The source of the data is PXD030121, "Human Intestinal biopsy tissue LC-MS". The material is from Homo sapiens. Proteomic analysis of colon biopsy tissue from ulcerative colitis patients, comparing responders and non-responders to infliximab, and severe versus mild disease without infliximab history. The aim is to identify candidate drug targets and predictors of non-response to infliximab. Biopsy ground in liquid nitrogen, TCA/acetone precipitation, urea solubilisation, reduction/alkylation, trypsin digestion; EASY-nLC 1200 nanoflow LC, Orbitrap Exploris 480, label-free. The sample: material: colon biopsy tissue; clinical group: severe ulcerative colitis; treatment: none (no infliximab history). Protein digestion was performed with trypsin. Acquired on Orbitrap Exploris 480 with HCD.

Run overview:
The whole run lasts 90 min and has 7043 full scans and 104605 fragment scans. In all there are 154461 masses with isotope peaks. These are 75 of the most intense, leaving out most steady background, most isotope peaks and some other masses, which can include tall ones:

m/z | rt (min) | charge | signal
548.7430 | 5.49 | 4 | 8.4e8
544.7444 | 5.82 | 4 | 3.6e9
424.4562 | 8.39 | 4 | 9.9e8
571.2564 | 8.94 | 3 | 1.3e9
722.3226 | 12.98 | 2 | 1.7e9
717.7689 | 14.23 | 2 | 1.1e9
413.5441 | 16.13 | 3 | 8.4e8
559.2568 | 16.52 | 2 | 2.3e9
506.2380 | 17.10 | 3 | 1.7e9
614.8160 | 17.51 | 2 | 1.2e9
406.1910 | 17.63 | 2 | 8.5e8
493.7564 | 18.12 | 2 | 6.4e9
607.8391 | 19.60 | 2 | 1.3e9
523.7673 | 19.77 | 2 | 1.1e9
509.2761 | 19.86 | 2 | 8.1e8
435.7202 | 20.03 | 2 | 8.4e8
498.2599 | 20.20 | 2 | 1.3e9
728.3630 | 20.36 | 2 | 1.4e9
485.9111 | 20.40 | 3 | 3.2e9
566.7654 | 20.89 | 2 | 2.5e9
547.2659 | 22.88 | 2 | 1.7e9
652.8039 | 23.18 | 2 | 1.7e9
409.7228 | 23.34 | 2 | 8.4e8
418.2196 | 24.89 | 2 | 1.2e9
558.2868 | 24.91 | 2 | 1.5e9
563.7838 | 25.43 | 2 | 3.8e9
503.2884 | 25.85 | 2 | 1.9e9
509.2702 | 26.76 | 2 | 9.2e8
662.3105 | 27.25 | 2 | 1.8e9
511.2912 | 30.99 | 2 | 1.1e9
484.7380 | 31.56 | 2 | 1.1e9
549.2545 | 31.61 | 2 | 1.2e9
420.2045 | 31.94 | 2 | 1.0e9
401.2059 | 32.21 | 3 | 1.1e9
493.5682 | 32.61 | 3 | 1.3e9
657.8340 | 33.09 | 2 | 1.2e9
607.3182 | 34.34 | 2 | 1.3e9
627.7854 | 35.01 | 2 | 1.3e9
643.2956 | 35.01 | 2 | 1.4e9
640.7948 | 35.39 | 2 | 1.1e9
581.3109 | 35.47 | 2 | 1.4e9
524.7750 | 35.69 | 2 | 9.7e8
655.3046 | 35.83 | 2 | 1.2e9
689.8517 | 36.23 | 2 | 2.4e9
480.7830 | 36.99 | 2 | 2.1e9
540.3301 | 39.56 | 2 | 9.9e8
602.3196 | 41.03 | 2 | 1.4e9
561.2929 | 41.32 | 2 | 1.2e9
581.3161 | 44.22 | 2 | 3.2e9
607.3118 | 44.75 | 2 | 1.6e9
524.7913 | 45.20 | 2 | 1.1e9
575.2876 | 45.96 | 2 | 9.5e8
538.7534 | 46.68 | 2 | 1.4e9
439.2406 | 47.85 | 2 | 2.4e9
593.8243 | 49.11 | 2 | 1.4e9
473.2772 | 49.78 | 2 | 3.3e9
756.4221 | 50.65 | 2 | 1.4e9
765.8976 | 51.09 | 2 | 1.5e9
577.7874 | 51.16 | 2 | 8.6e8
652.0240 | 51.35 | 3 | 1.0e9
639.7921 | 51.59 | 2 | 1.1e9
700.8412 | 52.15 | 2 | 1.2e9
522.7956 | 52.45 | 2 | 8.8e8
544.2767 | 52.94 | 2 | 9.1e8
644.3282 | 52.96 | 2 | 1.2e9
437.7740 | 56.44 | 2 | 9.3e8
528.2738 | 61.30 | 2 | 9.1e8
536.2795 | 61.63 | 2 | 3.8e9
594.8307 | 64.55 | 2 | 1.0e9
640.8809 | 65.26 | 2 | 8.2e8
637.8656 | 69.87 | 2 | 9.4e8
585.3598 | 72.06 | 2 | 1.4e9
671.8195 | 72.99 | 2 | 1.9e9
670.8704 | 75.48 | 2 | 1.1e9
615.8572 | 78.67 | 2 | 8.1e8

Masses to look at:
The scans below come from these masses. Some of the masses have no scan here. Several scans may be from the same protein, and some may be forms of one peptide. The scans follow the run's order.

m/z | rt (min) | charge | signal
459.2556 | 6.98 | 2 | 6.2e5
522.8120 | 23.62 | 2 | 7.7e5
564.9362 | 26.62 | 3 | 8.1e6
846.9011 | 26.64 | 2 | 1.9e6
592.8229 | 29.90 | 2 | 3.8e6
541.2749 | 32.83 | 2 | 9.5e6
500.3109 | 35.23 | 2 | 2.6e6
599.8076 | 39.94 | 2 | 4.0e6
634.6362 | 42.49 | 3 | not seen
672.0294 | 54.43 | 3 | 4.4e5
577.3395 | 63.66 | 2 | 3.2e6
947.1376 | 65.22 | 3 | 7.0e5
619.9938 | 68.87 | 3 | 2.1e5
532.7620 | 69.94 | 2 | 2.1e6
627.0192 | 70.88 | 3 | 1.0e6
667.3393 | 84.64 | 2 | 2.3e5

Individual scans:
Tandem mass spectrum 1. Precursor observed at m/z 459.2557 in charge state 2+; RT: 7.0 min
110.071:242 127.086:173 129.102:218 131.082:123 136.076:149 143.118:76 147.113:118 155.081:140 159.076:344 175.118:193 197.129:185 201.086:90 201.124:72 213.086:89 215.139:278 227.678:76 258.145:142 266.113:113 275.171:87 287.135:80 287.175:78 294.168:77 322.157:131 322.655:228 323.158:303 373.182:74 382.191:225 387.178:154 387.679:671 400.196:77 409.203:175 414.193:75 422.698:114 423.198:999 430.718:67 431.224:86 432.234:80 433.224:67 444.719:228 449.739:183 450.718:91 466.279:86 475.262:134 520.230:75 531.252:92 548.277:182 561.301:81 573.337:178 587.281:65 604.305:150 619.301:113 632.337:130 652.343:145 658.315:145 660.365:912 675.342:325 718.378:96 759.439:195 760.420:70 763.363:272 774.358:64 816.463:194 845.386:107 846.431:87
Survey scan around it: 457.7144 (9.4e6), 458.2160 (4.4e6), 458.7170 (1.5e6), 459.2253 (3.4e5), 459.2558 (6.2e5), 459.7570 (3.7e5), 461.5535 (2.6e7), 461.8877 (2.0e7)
Assigned peaks: 147.11 y1+; 275.17 y2+; 573.34 y5+; 287.18 y5++; 660.37 y6+; 759.44 y7+; 816.46 y8+; 159.08 b2+; 258.15 b3+; 129.10 y1-H2O+; 131.08 a2+; 287.14 internal-SAQ
ID: TGVSAQVQK - confident, 99%
Source protein: Calpain-1 catalytic subunit (CAPN1, P07384)

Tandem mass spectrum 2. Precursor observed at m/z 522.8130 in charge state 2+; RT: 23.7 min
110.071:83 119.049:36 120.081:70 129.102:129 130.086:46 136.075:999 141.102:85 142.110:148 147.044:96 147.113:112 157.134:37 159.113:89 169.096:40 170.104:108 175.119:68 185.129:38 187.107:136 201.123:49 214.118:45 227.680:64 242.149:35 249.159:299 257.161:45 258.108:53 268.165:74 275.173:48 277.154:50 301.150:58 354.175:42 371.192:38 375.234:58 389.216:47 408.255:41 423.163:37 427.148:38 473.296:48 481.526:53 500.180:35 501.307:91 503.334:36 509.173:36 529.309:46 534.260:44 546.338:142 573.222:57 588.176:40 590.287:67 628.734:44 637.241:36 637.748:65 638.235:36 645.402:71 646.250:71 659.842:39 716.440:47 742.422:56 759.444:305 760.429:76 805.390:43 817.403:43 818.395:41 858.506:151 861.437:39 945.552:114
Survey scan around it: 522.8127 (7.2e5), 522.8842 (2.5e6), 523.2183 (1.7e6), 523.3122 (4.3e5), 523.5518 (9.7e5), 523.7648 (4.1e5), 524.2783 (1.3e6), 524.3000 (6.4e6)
Assigned peaks: 175.12 y1+; 375.23 y3+; 546.34 y4+; 645.40 y5+; 759.44 y6+; 858.51 y7+; 945.55 y8+; 187.11 b2+; 257.16 y2-NH3+; 529.31 y4-NH3+; 742.42 y6-NH3+; 169.10 b2-H2O+; 268.17 b3-H2O+; 159.11 a2+; 301.15 internal-SVN
ID: VSVNVK(+43.01)TVR - probable, 90%
Source protein: Caveolae-associated protein 1 (CAVIN1, Q6NZI2)

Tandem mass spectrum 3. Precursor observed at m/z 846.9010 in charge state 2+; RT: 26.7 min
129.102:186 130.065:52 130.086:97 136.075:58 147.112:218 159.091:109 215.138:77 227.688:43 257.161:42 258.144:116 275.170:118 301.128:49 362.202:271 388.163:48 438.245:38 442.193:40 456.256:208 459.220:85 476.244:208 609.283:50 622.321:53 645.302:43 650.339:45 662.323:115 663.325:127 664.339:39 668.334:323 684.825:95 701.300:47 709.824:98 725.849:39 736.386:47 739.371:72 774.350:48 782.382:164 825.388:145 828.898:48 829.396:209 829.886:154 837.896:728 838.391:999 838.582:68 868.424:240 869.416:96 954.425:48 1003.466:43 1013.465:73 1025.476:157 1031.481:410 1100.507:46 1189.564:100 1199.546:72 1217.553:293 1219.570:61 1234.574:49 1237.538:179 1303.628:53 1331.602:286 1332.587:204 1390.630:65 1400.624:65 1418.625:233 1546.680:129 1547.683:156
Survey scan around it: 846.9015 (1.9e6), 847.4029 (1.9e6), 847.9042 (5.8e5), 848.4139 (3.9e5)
Assigned peaks: 147.11 y1+; 275.17 y2+; 362.20 y3+; 476.24 y4+; 662.32 y5+; 825.39 y6+; 954.43 y7+; 1025.48 y8+; 1237.54 y10+; 725.85 y12++; 782.38 y13++; 456.26 b4+; 668.33 b6+; 739.37 b7+; 868.42 b8+; 1031.48 b9+; 1217.55 b10+; 609.28 b10++; 1331.60 b11+; 1418.63 b12+; 709.82 b12++; 1546.68 b13+; 129.10 y1-H2O+; 130.09 y1-NH3+; 257.16 y2-H2O+; 258.14 y2-NH3+; 459.22 y4-NH3+; 645.30 y5-NH3+; 438.25 b4-H2O+; 1013.47 b9-H2O+; 1199.55 b10-H2O+; 1400.62 b12-H2O+; 701.30 b12-NH3++; 215.14 a2+; 1189.56 a10+; 1390.63 a12+; 837.90 prec-H2O++; 838.39 prec-NH3++; 301.13 internal-WN; 388.16 internal-WNS; 136.08 Y immonium; 159.09 W immonium; 1547.68 b13+ 13C
ID: ELGRPDAEYWNSQK - confident, 99%
Source protein: HLA class II histocompatibility antigen, DRB1 beta chain (HLA-DRB1, P01911) (or a close relative)

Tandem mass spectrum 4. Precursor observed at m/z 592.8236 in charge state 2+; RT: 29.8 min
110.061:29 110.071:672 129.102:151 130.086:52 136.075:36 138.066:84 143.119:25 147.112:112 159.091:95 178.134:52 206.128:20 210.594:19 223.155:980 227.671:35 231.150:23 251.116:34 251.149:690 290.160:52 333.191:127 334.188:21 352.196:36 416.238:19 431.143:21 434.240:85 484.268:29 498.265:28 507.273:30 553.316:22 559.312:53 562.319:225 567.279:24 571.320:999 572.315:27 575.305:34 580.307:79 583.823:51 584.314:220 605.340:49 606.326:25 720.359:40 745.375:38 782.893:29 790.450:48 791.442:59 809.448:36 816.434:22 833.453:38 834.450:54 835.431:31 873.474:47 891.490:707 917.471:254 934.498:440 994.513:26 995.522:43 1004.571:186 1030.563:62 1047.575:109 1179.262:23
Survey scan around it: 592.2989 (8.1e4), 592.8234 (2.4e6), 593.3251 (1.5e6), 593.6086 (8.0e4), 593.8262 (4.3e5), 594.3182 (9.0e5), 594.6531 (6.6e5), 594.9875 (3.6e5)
Assigned peaks: 147.11 y1+; 333.19 y2+; 434.24 y3+; 605.34 y4+; 720.36 y5+; 833.45 y6+; 934.50 y7+; 1047.58 y8+; 251.15 b2+; 352.20 b3+; 580.31 b5+; 129.10 y1-H2O+; 130.09 y1-NH3+; 917.47 y7-NH3+; 1030.56 y8-NH3+; 334.19 b3-H2O+; 834.45 b7-H2O+; 835.43 b7-NH3+; 223.16 a2+; 583.82 prec-H2O++; 584.31 prec-NH3++; 110.07 H immonium; 159.09 W immonium
ID: HITLDK(+43.01)TWK - probable, 90%
Source protein: N-acetylneuraminate-9-phosphate synthase (NANS, Q9NR45)

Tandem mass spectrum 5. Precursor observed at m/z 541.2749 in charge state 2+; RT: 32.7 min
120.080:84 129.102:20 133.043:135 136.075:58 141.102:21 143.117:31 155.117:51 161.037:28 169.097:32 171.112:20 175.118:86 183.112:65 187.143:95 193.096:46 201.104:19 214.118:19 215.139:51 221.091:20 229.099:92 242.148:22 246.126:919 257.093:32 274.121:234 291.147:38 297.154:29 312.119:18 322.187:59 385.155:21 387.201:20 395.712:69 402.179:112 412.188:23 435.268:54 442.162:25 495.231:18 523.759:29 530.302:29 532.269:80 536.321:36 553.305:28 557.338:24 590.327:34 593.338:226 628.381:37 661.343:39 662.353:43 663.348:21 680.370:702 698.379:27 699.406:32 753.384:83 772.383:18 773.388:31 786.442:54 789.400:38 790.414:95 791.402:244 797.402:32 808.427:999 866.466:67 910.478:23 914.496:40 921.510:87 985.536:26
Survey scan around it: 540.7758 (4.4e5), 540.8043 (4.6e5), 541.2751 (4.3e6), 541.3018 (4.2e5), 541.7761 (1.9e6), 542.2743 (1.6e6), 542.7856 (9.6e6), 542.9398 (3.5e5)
Assigned peaks: 175.12 y1+; 322.19 y2+; 435.27 y3+; 536.32 y4+; 593.34 y5+; 680.37 y6+; 808.43 y7+; 921.51 y8+; 274.12 b2+; 402.18 b3+; 662.35 y6-H2O+; 663.35 y6-NH3+; 790.41 y7-H2O+; 791.40 y7-NH3+; 395.71 y7-H2O++; 385.16 b3-NH3+; 133.04 a1+; 246.13 a2+; 532.27 prec-H2O++; 187.14 internal-TL-CO; 215.14 internal-TL; 242.15 internal-LQ; 120.08 F immonium
ID: C(+57.02)LQSGTLFR - confident, 99%
Source protein: Calpain-1 catalytic subunit (CAPN1, P07384)

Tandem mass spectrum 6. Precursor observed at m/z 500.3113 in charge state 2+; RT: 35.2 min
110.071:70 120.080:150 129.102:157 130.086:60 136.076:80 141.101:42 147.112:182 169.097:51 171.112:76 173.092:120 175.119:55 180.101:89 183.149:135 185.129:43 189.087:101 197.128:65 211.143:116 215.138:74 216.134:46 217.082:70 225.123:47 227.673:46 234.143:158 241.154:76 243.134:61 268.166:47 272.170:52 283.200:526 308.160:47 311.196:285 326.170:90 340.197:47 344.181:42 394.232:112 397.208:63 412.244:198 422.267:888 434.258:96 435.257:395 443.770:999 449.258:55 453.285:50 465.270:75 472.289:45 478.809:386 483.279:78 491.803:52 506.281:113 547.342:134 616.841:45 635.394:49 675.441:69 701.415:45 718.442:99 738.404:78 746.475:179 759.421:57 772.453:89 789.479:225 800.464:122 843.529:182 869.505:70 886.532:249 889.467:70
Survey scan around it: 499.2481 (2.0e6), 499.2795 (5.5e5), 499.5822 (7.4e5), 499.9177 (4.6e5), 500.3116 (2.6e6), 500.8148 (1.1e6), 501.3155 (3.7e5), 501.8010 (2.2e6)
Assigned peaks: 147.11 y1+; 234.14 y2+; 434.26 y4+; 547.34 y5+; 718.44 y6+; 789.48 y7+; 886.53 y8+; 443.77 y8++; 211.14 b2+; 129.10 y1-H2O+; 130.09 y1-NH3+; 216.13 y2-H2O+; 701.42 y6-NH3+; 772.45 y7-NH3+; 869.51 y8-NH3+; 435.26 y8-NH3++; 183.15 a2+; 491.80 prec-NH3++; 340.20 internal-PAK(+43.01)
ID: LPAK(+43.01)LSISK - probable, 90%
Source protein: Caveolae-associated protein 1 (CAVIN1, Q6NZI2)

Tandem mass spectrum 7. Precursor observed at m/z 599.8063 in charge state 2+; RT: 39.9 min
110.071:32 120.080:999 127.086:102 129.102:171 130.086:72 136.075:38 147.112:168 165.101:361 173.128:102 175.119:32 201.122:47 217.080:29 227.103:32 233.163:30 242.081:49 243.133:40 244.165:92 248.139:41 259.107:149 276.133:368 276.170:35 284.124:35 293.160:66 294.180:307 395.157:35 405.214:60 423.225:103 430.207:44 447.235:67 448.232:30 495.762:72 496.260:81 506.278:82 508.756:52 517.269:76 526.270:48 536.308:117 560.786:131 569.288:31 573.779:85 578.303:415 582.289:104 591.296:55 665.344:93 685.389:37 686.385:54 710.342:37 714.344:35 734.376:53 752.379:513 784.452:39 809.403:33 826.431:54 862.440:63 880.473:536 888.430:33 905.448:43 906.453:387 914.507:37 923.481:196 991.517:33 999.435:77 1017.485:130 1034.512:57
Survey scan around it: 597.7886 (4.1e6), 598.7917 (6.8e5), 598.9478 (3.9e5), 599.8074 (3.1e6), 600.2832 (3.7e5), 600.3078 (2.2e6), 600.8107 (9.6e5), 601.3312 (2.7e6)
Assigned peaks: 147.11 y1+; 294.18 y2+; 423.23 y3+; 536.31 y4+; 665.34 y5+; 752.38 y6+; 923.48 y7+; 526.27 y8++; 276.13 b2+; 447.24 b3+; 905.45 b7+; 129.10 y1-H2O+; 130.09 y1-NH3+; 276.17 y2-H2O+; 405.21 y3-H2O+; 734.38 y6-H2O+; 906.45 y7-NH3+; 517.27 y8-H2O++; 259.11 b2-NH3+; 430.21 b3-NH3+; 248.14 a2+; 591.30 prec-NH3++; 217.08 internal-SE; 243.13 internal-EL; 120.08 F immonium
ID: FQK(+43.01)SELEFK - probable, 90%
Source protein: N-acetylneuraminate-9-phosphate synthase (NANS, Q9NR45)

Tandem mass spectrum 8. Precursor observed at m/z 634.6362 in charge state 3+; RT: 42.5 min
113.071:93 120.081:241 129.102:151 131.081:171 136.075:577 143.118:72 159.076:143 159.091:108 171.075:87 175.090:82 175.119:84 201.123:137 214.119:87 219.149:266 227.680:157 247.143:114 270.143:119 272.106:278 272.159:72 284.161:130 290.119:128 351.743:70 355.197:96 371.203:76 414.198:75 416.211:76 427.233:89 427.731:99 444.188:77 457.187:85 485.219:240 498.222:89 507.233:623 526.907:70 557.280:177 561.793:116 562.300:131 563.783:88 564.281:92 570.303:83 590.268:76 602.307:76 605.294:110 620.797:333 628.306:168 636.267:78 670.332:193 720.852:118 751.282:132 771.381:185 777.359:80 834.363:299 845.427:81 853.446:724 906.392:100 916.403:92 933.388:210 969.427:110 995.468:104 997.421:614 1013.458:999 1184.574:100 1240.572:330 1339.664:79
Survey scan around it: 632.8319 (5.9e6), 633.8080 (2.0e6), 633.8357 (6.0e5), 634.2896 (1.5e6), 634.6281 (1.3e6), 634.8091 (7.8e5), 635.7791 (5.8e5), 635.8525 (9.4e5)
Assigned peaks: 371.20 y3+; 557.28 y4+; 916.40 y7+; 1013.46 y8+; 507.23 y8++; 563.78 y9++; 1240.57 y11+; 620.80 y11++; 1339.66 y12+; 670.33 y12++; 720.85 y13++; 771.38 y14++; 159.08 b2+; 290.12 b3+; 129.10 y1-H2O+; 270.14 y4-H2O++; 995.47 y8-H2O+; 498.22 y8-H2O++; 272.11 b3-H2O+; 444.19 b5-H2O+; 131.08 a2+; 201.12 internal-TV; 214.12 internal-VGG; 457.19 internal-PC(+57.02)QA; 159.09 W immonium; 564.28 y9++ 13C
ID: GTMATTVGGLPC(+57.02)QAWSHK - confident, 99%
Source protein: Hepatocyte growth factor-like protein (MST1, P26927)

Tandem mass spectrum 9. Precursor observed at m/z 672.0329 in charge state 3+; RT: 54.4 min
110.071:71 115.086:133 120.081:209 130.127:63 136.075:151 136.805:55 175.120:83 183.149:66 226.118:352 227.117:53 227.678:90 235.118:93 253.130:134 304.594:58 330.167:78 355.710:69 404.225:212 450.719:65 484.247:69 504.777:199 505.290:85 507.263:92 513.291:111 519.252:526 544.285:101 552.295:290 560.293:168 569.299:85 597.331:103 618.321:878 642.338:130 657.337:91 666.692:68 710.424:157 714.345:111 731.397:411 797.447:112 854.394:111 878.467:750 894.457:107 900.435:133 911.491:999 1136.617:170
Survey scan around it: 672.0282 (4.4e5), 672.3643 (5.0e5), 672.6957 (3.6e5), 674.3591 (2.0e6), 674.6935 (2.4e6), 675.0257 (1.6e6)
Assigned peaks: 175.12 y1+; 404.23 y4+; 519.25 y5+; 618.32 y6+; 731.40 y7+; 878.47 y8+; 552.30 y10++; 484.25 b4+; 597.33 b5+; 710.42 b6+; 355.71 b6++; 797.45 b7+; 911.49 b8+; 504.78 b9++; 1136.62 b10+; 642.34 b11++; 894.46 b8-NH3+; 560.29 b10-NH3++; 226.12 internal-PQ; 120.08 F immonium
ID: RPTELLSNPQFIVDGATR - probable, 90%
Source protein: Calpain-1 catalytic subunit (CAPN1, P07384)

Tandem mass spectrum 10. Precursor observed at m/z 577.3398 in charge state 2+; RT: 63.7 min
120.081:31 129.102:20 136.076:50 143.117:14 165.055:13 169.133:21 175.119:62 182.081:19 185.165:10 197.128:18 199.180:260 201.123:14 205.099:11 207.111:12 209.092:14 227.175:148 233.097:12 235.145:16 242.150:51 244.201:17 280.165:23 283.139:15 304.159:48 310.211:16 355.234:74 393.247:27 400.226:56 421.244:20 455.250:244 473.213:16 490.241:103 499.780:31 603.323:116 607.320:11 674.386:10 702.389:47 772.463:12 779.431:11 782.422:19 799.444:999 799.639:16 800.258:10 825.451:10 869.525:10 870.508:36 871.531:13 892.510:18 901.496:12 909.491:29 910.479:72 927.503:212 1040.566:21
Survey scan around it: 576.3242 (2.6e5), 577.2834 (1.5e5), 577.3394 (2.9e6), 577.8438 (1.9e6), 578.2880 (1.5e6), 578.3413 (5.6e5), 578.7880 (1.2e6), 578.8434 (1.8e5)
Assigned peaks: 175.12 y1+; 304.16 y2+; 490.24 y3+; 603.32 y4+; 702.39 y5+; 799.44 y6+; 400.23 y6++; 927.50 y7+; 227.18 b2+; 355.23 b3+; 473.21 y3-NH3+; 782.42 y6-NH3+; 909.49 y7-H2O+; 910.48 y7-NH3+; 455.25 y7-H2O++; 199.18 a2+; 169.13 internal-PV-CO; 197.13 internal-PV; 242.15 internal-LQ; 310.21 internal-PVL
ID: LLQPVLWER - confident, 99%
Source protein: Exportin-2 (CSE1L, P55060)

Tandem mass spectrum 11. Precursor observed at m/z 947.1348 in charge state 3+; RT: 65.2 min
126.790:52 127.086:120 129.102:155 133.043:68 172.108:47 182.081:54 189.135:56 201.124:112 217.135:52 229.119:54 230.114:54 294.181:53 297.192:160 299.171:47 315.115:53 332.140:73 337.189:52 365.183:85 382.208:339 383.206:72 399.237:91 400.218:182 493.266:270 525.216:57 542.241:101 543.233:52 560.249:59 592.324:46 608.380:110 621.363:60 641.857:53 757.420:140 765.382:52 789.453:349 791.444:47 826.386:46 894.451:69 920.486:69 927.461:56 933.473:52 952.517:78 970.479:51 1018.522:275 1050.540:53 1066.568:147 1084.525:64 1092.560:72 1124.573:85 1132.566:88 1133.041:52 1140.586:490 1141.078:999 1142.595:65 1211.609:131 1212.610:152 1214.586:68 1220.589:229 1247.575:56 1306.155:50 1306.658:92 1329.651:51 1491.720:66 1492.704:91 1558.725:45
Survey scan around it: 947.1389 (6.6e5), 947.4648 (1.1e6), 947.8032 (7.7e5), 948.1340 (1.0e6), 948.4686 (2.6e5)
Assigned peaks: 757.42 y7+; 920.49 y8+; 1124.57 y10+; 1211.61 y11+; 230.11 b2+; 592.32 b10++; 641.86 b11++; 765.38 b13++; 1050.54 y9-NH3+; 933.47 y17-NH3++; 299.17 a3+; 133.04 C(cam) immonium; 1212.61 y11+ 13C
ID: TQPLQHHN(+0.98)LLVC(+57.02)SVSGFYPGSIEVR - likely, 75%; alternatively TQPLQ(+0.98)HHNLLVC(+57.02)SVSGFYPGSIEVR - unlikely, 10%
Too few site-determining ions to place the modification firmly.
Source protein: HLA class II histocompatibility antigen, DRB1 beta chain (HLA-DRB1, P01911) (or a close relative)

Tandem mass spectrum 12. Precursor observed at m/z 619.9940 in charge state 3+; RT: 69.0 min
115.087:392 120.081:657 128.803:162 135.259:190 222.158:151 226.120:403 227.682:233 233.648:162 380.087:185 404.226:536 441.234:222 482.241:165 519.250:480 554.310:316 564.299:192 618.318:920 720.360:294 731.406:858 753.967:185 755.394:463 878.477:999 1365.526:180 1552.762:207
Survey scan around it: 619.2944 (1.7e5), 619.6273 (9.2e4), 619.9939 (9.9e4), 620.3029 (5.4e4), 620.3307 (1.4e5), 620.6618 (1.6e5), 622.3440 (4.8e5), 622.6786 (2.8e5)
Compared with scan 9, the neutral mass is about 156.12 Da lighter. The peaks in common include that scan's y4+, y5+, y6+, y7+ and y8+. Moved by the same mass: scan 9's b6+ to 554.31 (b5+ here).
Assigned peaks: 404.23 y4+; 519.25 y5+; 618.32 y6+; 731.41 y7+; 878.48 y8+; 441.23 b4+; 554.31 b5+; 755.39 b7+; 226.12 internal-PQ; 120.08 F immonium
ID: PTELLSNPQFIVDGATR - confident, 99%
Source protein: Calpain-1 catalytic subunit (CAPN1, P07384)

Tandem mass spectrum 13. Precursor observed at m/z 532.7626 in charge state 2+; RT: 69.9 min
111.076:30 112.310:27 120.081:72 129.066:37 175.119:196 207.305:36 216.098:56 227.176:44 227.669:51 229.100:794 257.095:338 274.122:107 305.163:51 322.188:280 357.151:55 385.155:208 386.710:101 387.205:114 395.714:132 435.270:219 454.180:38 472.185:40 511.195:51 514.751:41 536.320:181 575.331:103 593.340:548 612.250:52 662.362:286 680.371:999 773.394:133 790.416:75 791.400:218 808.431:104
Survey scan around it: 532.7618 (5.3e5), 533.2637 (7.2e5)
Compared with scan 5, the neutral mass is about 17.02 Da lighter. Recurring here: that scan's y1+, y2+, y3+, y4+, y5+, y6+ and y7+. Moved by the same mass: that scan's b2+ to 257.10, b3+ to 385.16.
Assigned peaks: 175.12 y1+; 322.19 y2+; 435.27 y3+; 536.32 y4+; 593.34 y5+; 680.37 y6+; 808.43 y7+; 257.10 b2+; 385.16 b3+; 472.19 b4+; 305.16 y2-NH3+; 575.33 y5-H2O+; 662.36 y6-H2O+; 790.42 y7-H2O+; 791.40 y7-NH3+; 395.71 y7-H2O++; 454.18 b4-H2O+; 511.20 b5-H2O+; 612.25 b6-H2O+; 229.10 a2+; 216.10 internal-QS; 120.08 F immonium
ID: C(+39.99)LQSGTLFR - likely, 75%
Source protein: Calpain-1 catalytic subunit (CAPN1, P07384), if the peptide is right

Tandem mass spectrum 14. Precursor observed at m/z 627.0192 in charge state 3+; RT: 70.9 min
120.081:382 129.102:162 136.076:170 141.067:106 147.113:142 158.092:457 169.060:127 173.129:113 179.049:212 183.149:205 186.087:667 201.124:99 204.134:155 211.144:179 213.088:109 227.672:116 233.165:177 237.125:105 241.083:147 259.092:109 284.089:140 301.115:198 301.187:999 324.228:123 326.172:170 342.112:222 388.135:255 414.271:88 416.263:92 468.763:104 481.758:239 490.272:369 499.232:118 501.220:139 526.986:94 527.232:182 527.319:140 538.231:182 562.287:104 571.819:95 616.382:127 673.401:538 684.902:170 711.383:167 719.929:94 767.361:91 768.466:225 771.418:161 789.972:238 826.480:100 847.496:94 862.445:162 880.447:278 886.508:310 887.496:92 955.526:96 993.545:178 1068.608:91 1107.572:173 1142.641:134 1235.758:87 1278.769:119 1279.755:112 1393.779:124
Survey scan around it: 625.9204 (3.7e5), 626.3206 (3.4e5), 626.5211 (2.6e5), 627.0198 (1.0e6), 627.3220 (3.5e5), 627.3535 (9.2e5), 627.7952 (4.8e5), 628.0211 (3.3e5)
Assigned peaks: 147.11 y1+; 204.13 y2+; 301.19 y3+; 414.27 y4+; 771.42 y7+; 1142.64 y10+; 571.82 y10++; 684.90 y12++; 789.97 y14++; 526.99 y14+++; 847.50 y15++; 186.09 b2+; 301.12 b3+; 129.10 y1-H2O+; 169.06 b2-NH3+; 284.09 b3-NH3+; 158.09 a2+; 324.23 internal-PIL; 326.17 internal-DPI; 136.08 Y immonium; 527.32 y14+++ 13C
ID: NADPILISLK(+43.01)HGYIPGK - probable, 90%
Source protein: Coronin-1C (CORO1C, Q9ULV4)

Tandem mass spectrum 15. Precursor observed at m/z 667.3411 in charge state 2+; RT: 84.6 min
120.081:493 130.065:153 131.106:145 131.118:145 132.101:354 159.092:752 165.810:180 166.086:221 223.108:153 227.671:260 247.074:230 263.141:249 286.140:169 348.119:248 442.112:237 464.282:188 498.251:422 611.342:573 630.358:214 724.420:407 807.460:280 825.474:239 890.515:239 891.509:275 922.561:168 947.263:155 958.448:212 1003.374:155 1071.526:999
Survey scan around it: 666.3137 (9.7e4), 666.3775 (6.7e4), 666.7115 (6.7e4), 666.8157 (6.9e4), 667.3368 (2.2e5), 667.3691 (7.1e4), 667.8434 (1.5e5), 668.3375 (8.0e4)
Assigned peaks: 132.10 y1+; 263.14 y2+; 498.25 b5+; 611.34 b6+; 724.42 b7+; 825.47 b8+; 1071.53 b10+; 807.46 b8-H2O+; 247.07 internal-MD; 348.12 internal-TMD
ID: IPEGTILTMDML - confident, 99%
Source protein: N-acetylneuraminate-9-phosphate synthase (NANS, Q9NR45)

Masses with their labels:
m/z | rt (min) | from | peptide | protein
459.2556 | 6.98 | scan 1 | TGVSAQVQK | CAPN1
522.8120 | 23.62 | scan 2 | VSVNVK(+43.01)TVR | CAVIN1
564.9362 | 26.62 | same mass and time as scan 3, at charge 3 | ELGRPDAEYWNSQK | HLA-DRB1 (or a close relative)
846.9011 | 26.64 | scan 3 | ELGRPDAEYWNSQK | HLA-DRB1 (or a close relative)
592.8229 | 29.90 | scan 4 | HITLDK(+43.01)TWK | NANS
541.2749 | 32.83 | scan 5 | C(+57.02)LQSGTLFR | CAPN1
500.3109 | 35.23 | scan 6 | LPAK(+43.01)LSISK | CAVIN1
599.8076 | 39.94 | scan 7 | FQK(+43.01)SELEFK | NANS
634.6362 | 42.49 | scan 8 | GTMATTVGGLPC(+57.02)QAWSHK | MST1
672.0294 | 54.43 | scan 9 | RPTELLSNPQFIVDGATR | CAPN1
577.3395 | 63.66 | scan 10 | LLQPVLWER | CSE1L
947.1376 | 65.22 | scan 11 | TQPLQHHN(+0.98)LLVC(+57.02)SVSGFYPGSIEVR (site uncertain) | HLA-DRB1 (or a close relative)
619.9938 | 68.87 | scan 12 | PTELLSNPQFIVDGATR | CAPN1
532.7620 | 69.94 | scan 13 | C(+39.99)LQSGTLFR (uncertain) | CAPN1, if the peptide is right
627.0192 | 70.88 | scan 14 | NADPILISLK(+43.01)HGYIPGK | CORO1C
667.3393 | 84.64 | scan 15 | IPEGTILTMDML | NANS

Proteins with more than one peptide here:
- Scans 1, 5, 9 and 12: 4 peptides of Calpain-1 catalytic subunit (CAPN1, P07384). These scans cover residues 12-20, 49-57 and 87-104 of its 714 residues. Scan 13 may belong here too.
- Scans 2 and 6: 2 peptides of Caveolae-associated protein 1 (CAVIN1, Q6NZI2). These scans cover residues 117-125 and 162-170 of its 390 residues.
- Scans 3 and 11: 2 peptides of HLA class II histocompatibility antigen, DRB1 beta chain (HLA-DRB1, P01911). These scans cover residues 81-94 and 135-159 of its 266 residues. Each could also come from a close relative.
- Scans 4, 7 and 15: 3 peptides of N-acetylneuraminate-9-phosphate synthase (NANS, Q9NR45). These scans cover residues 53-61, 238-246 and 301-312 of its 359 residues.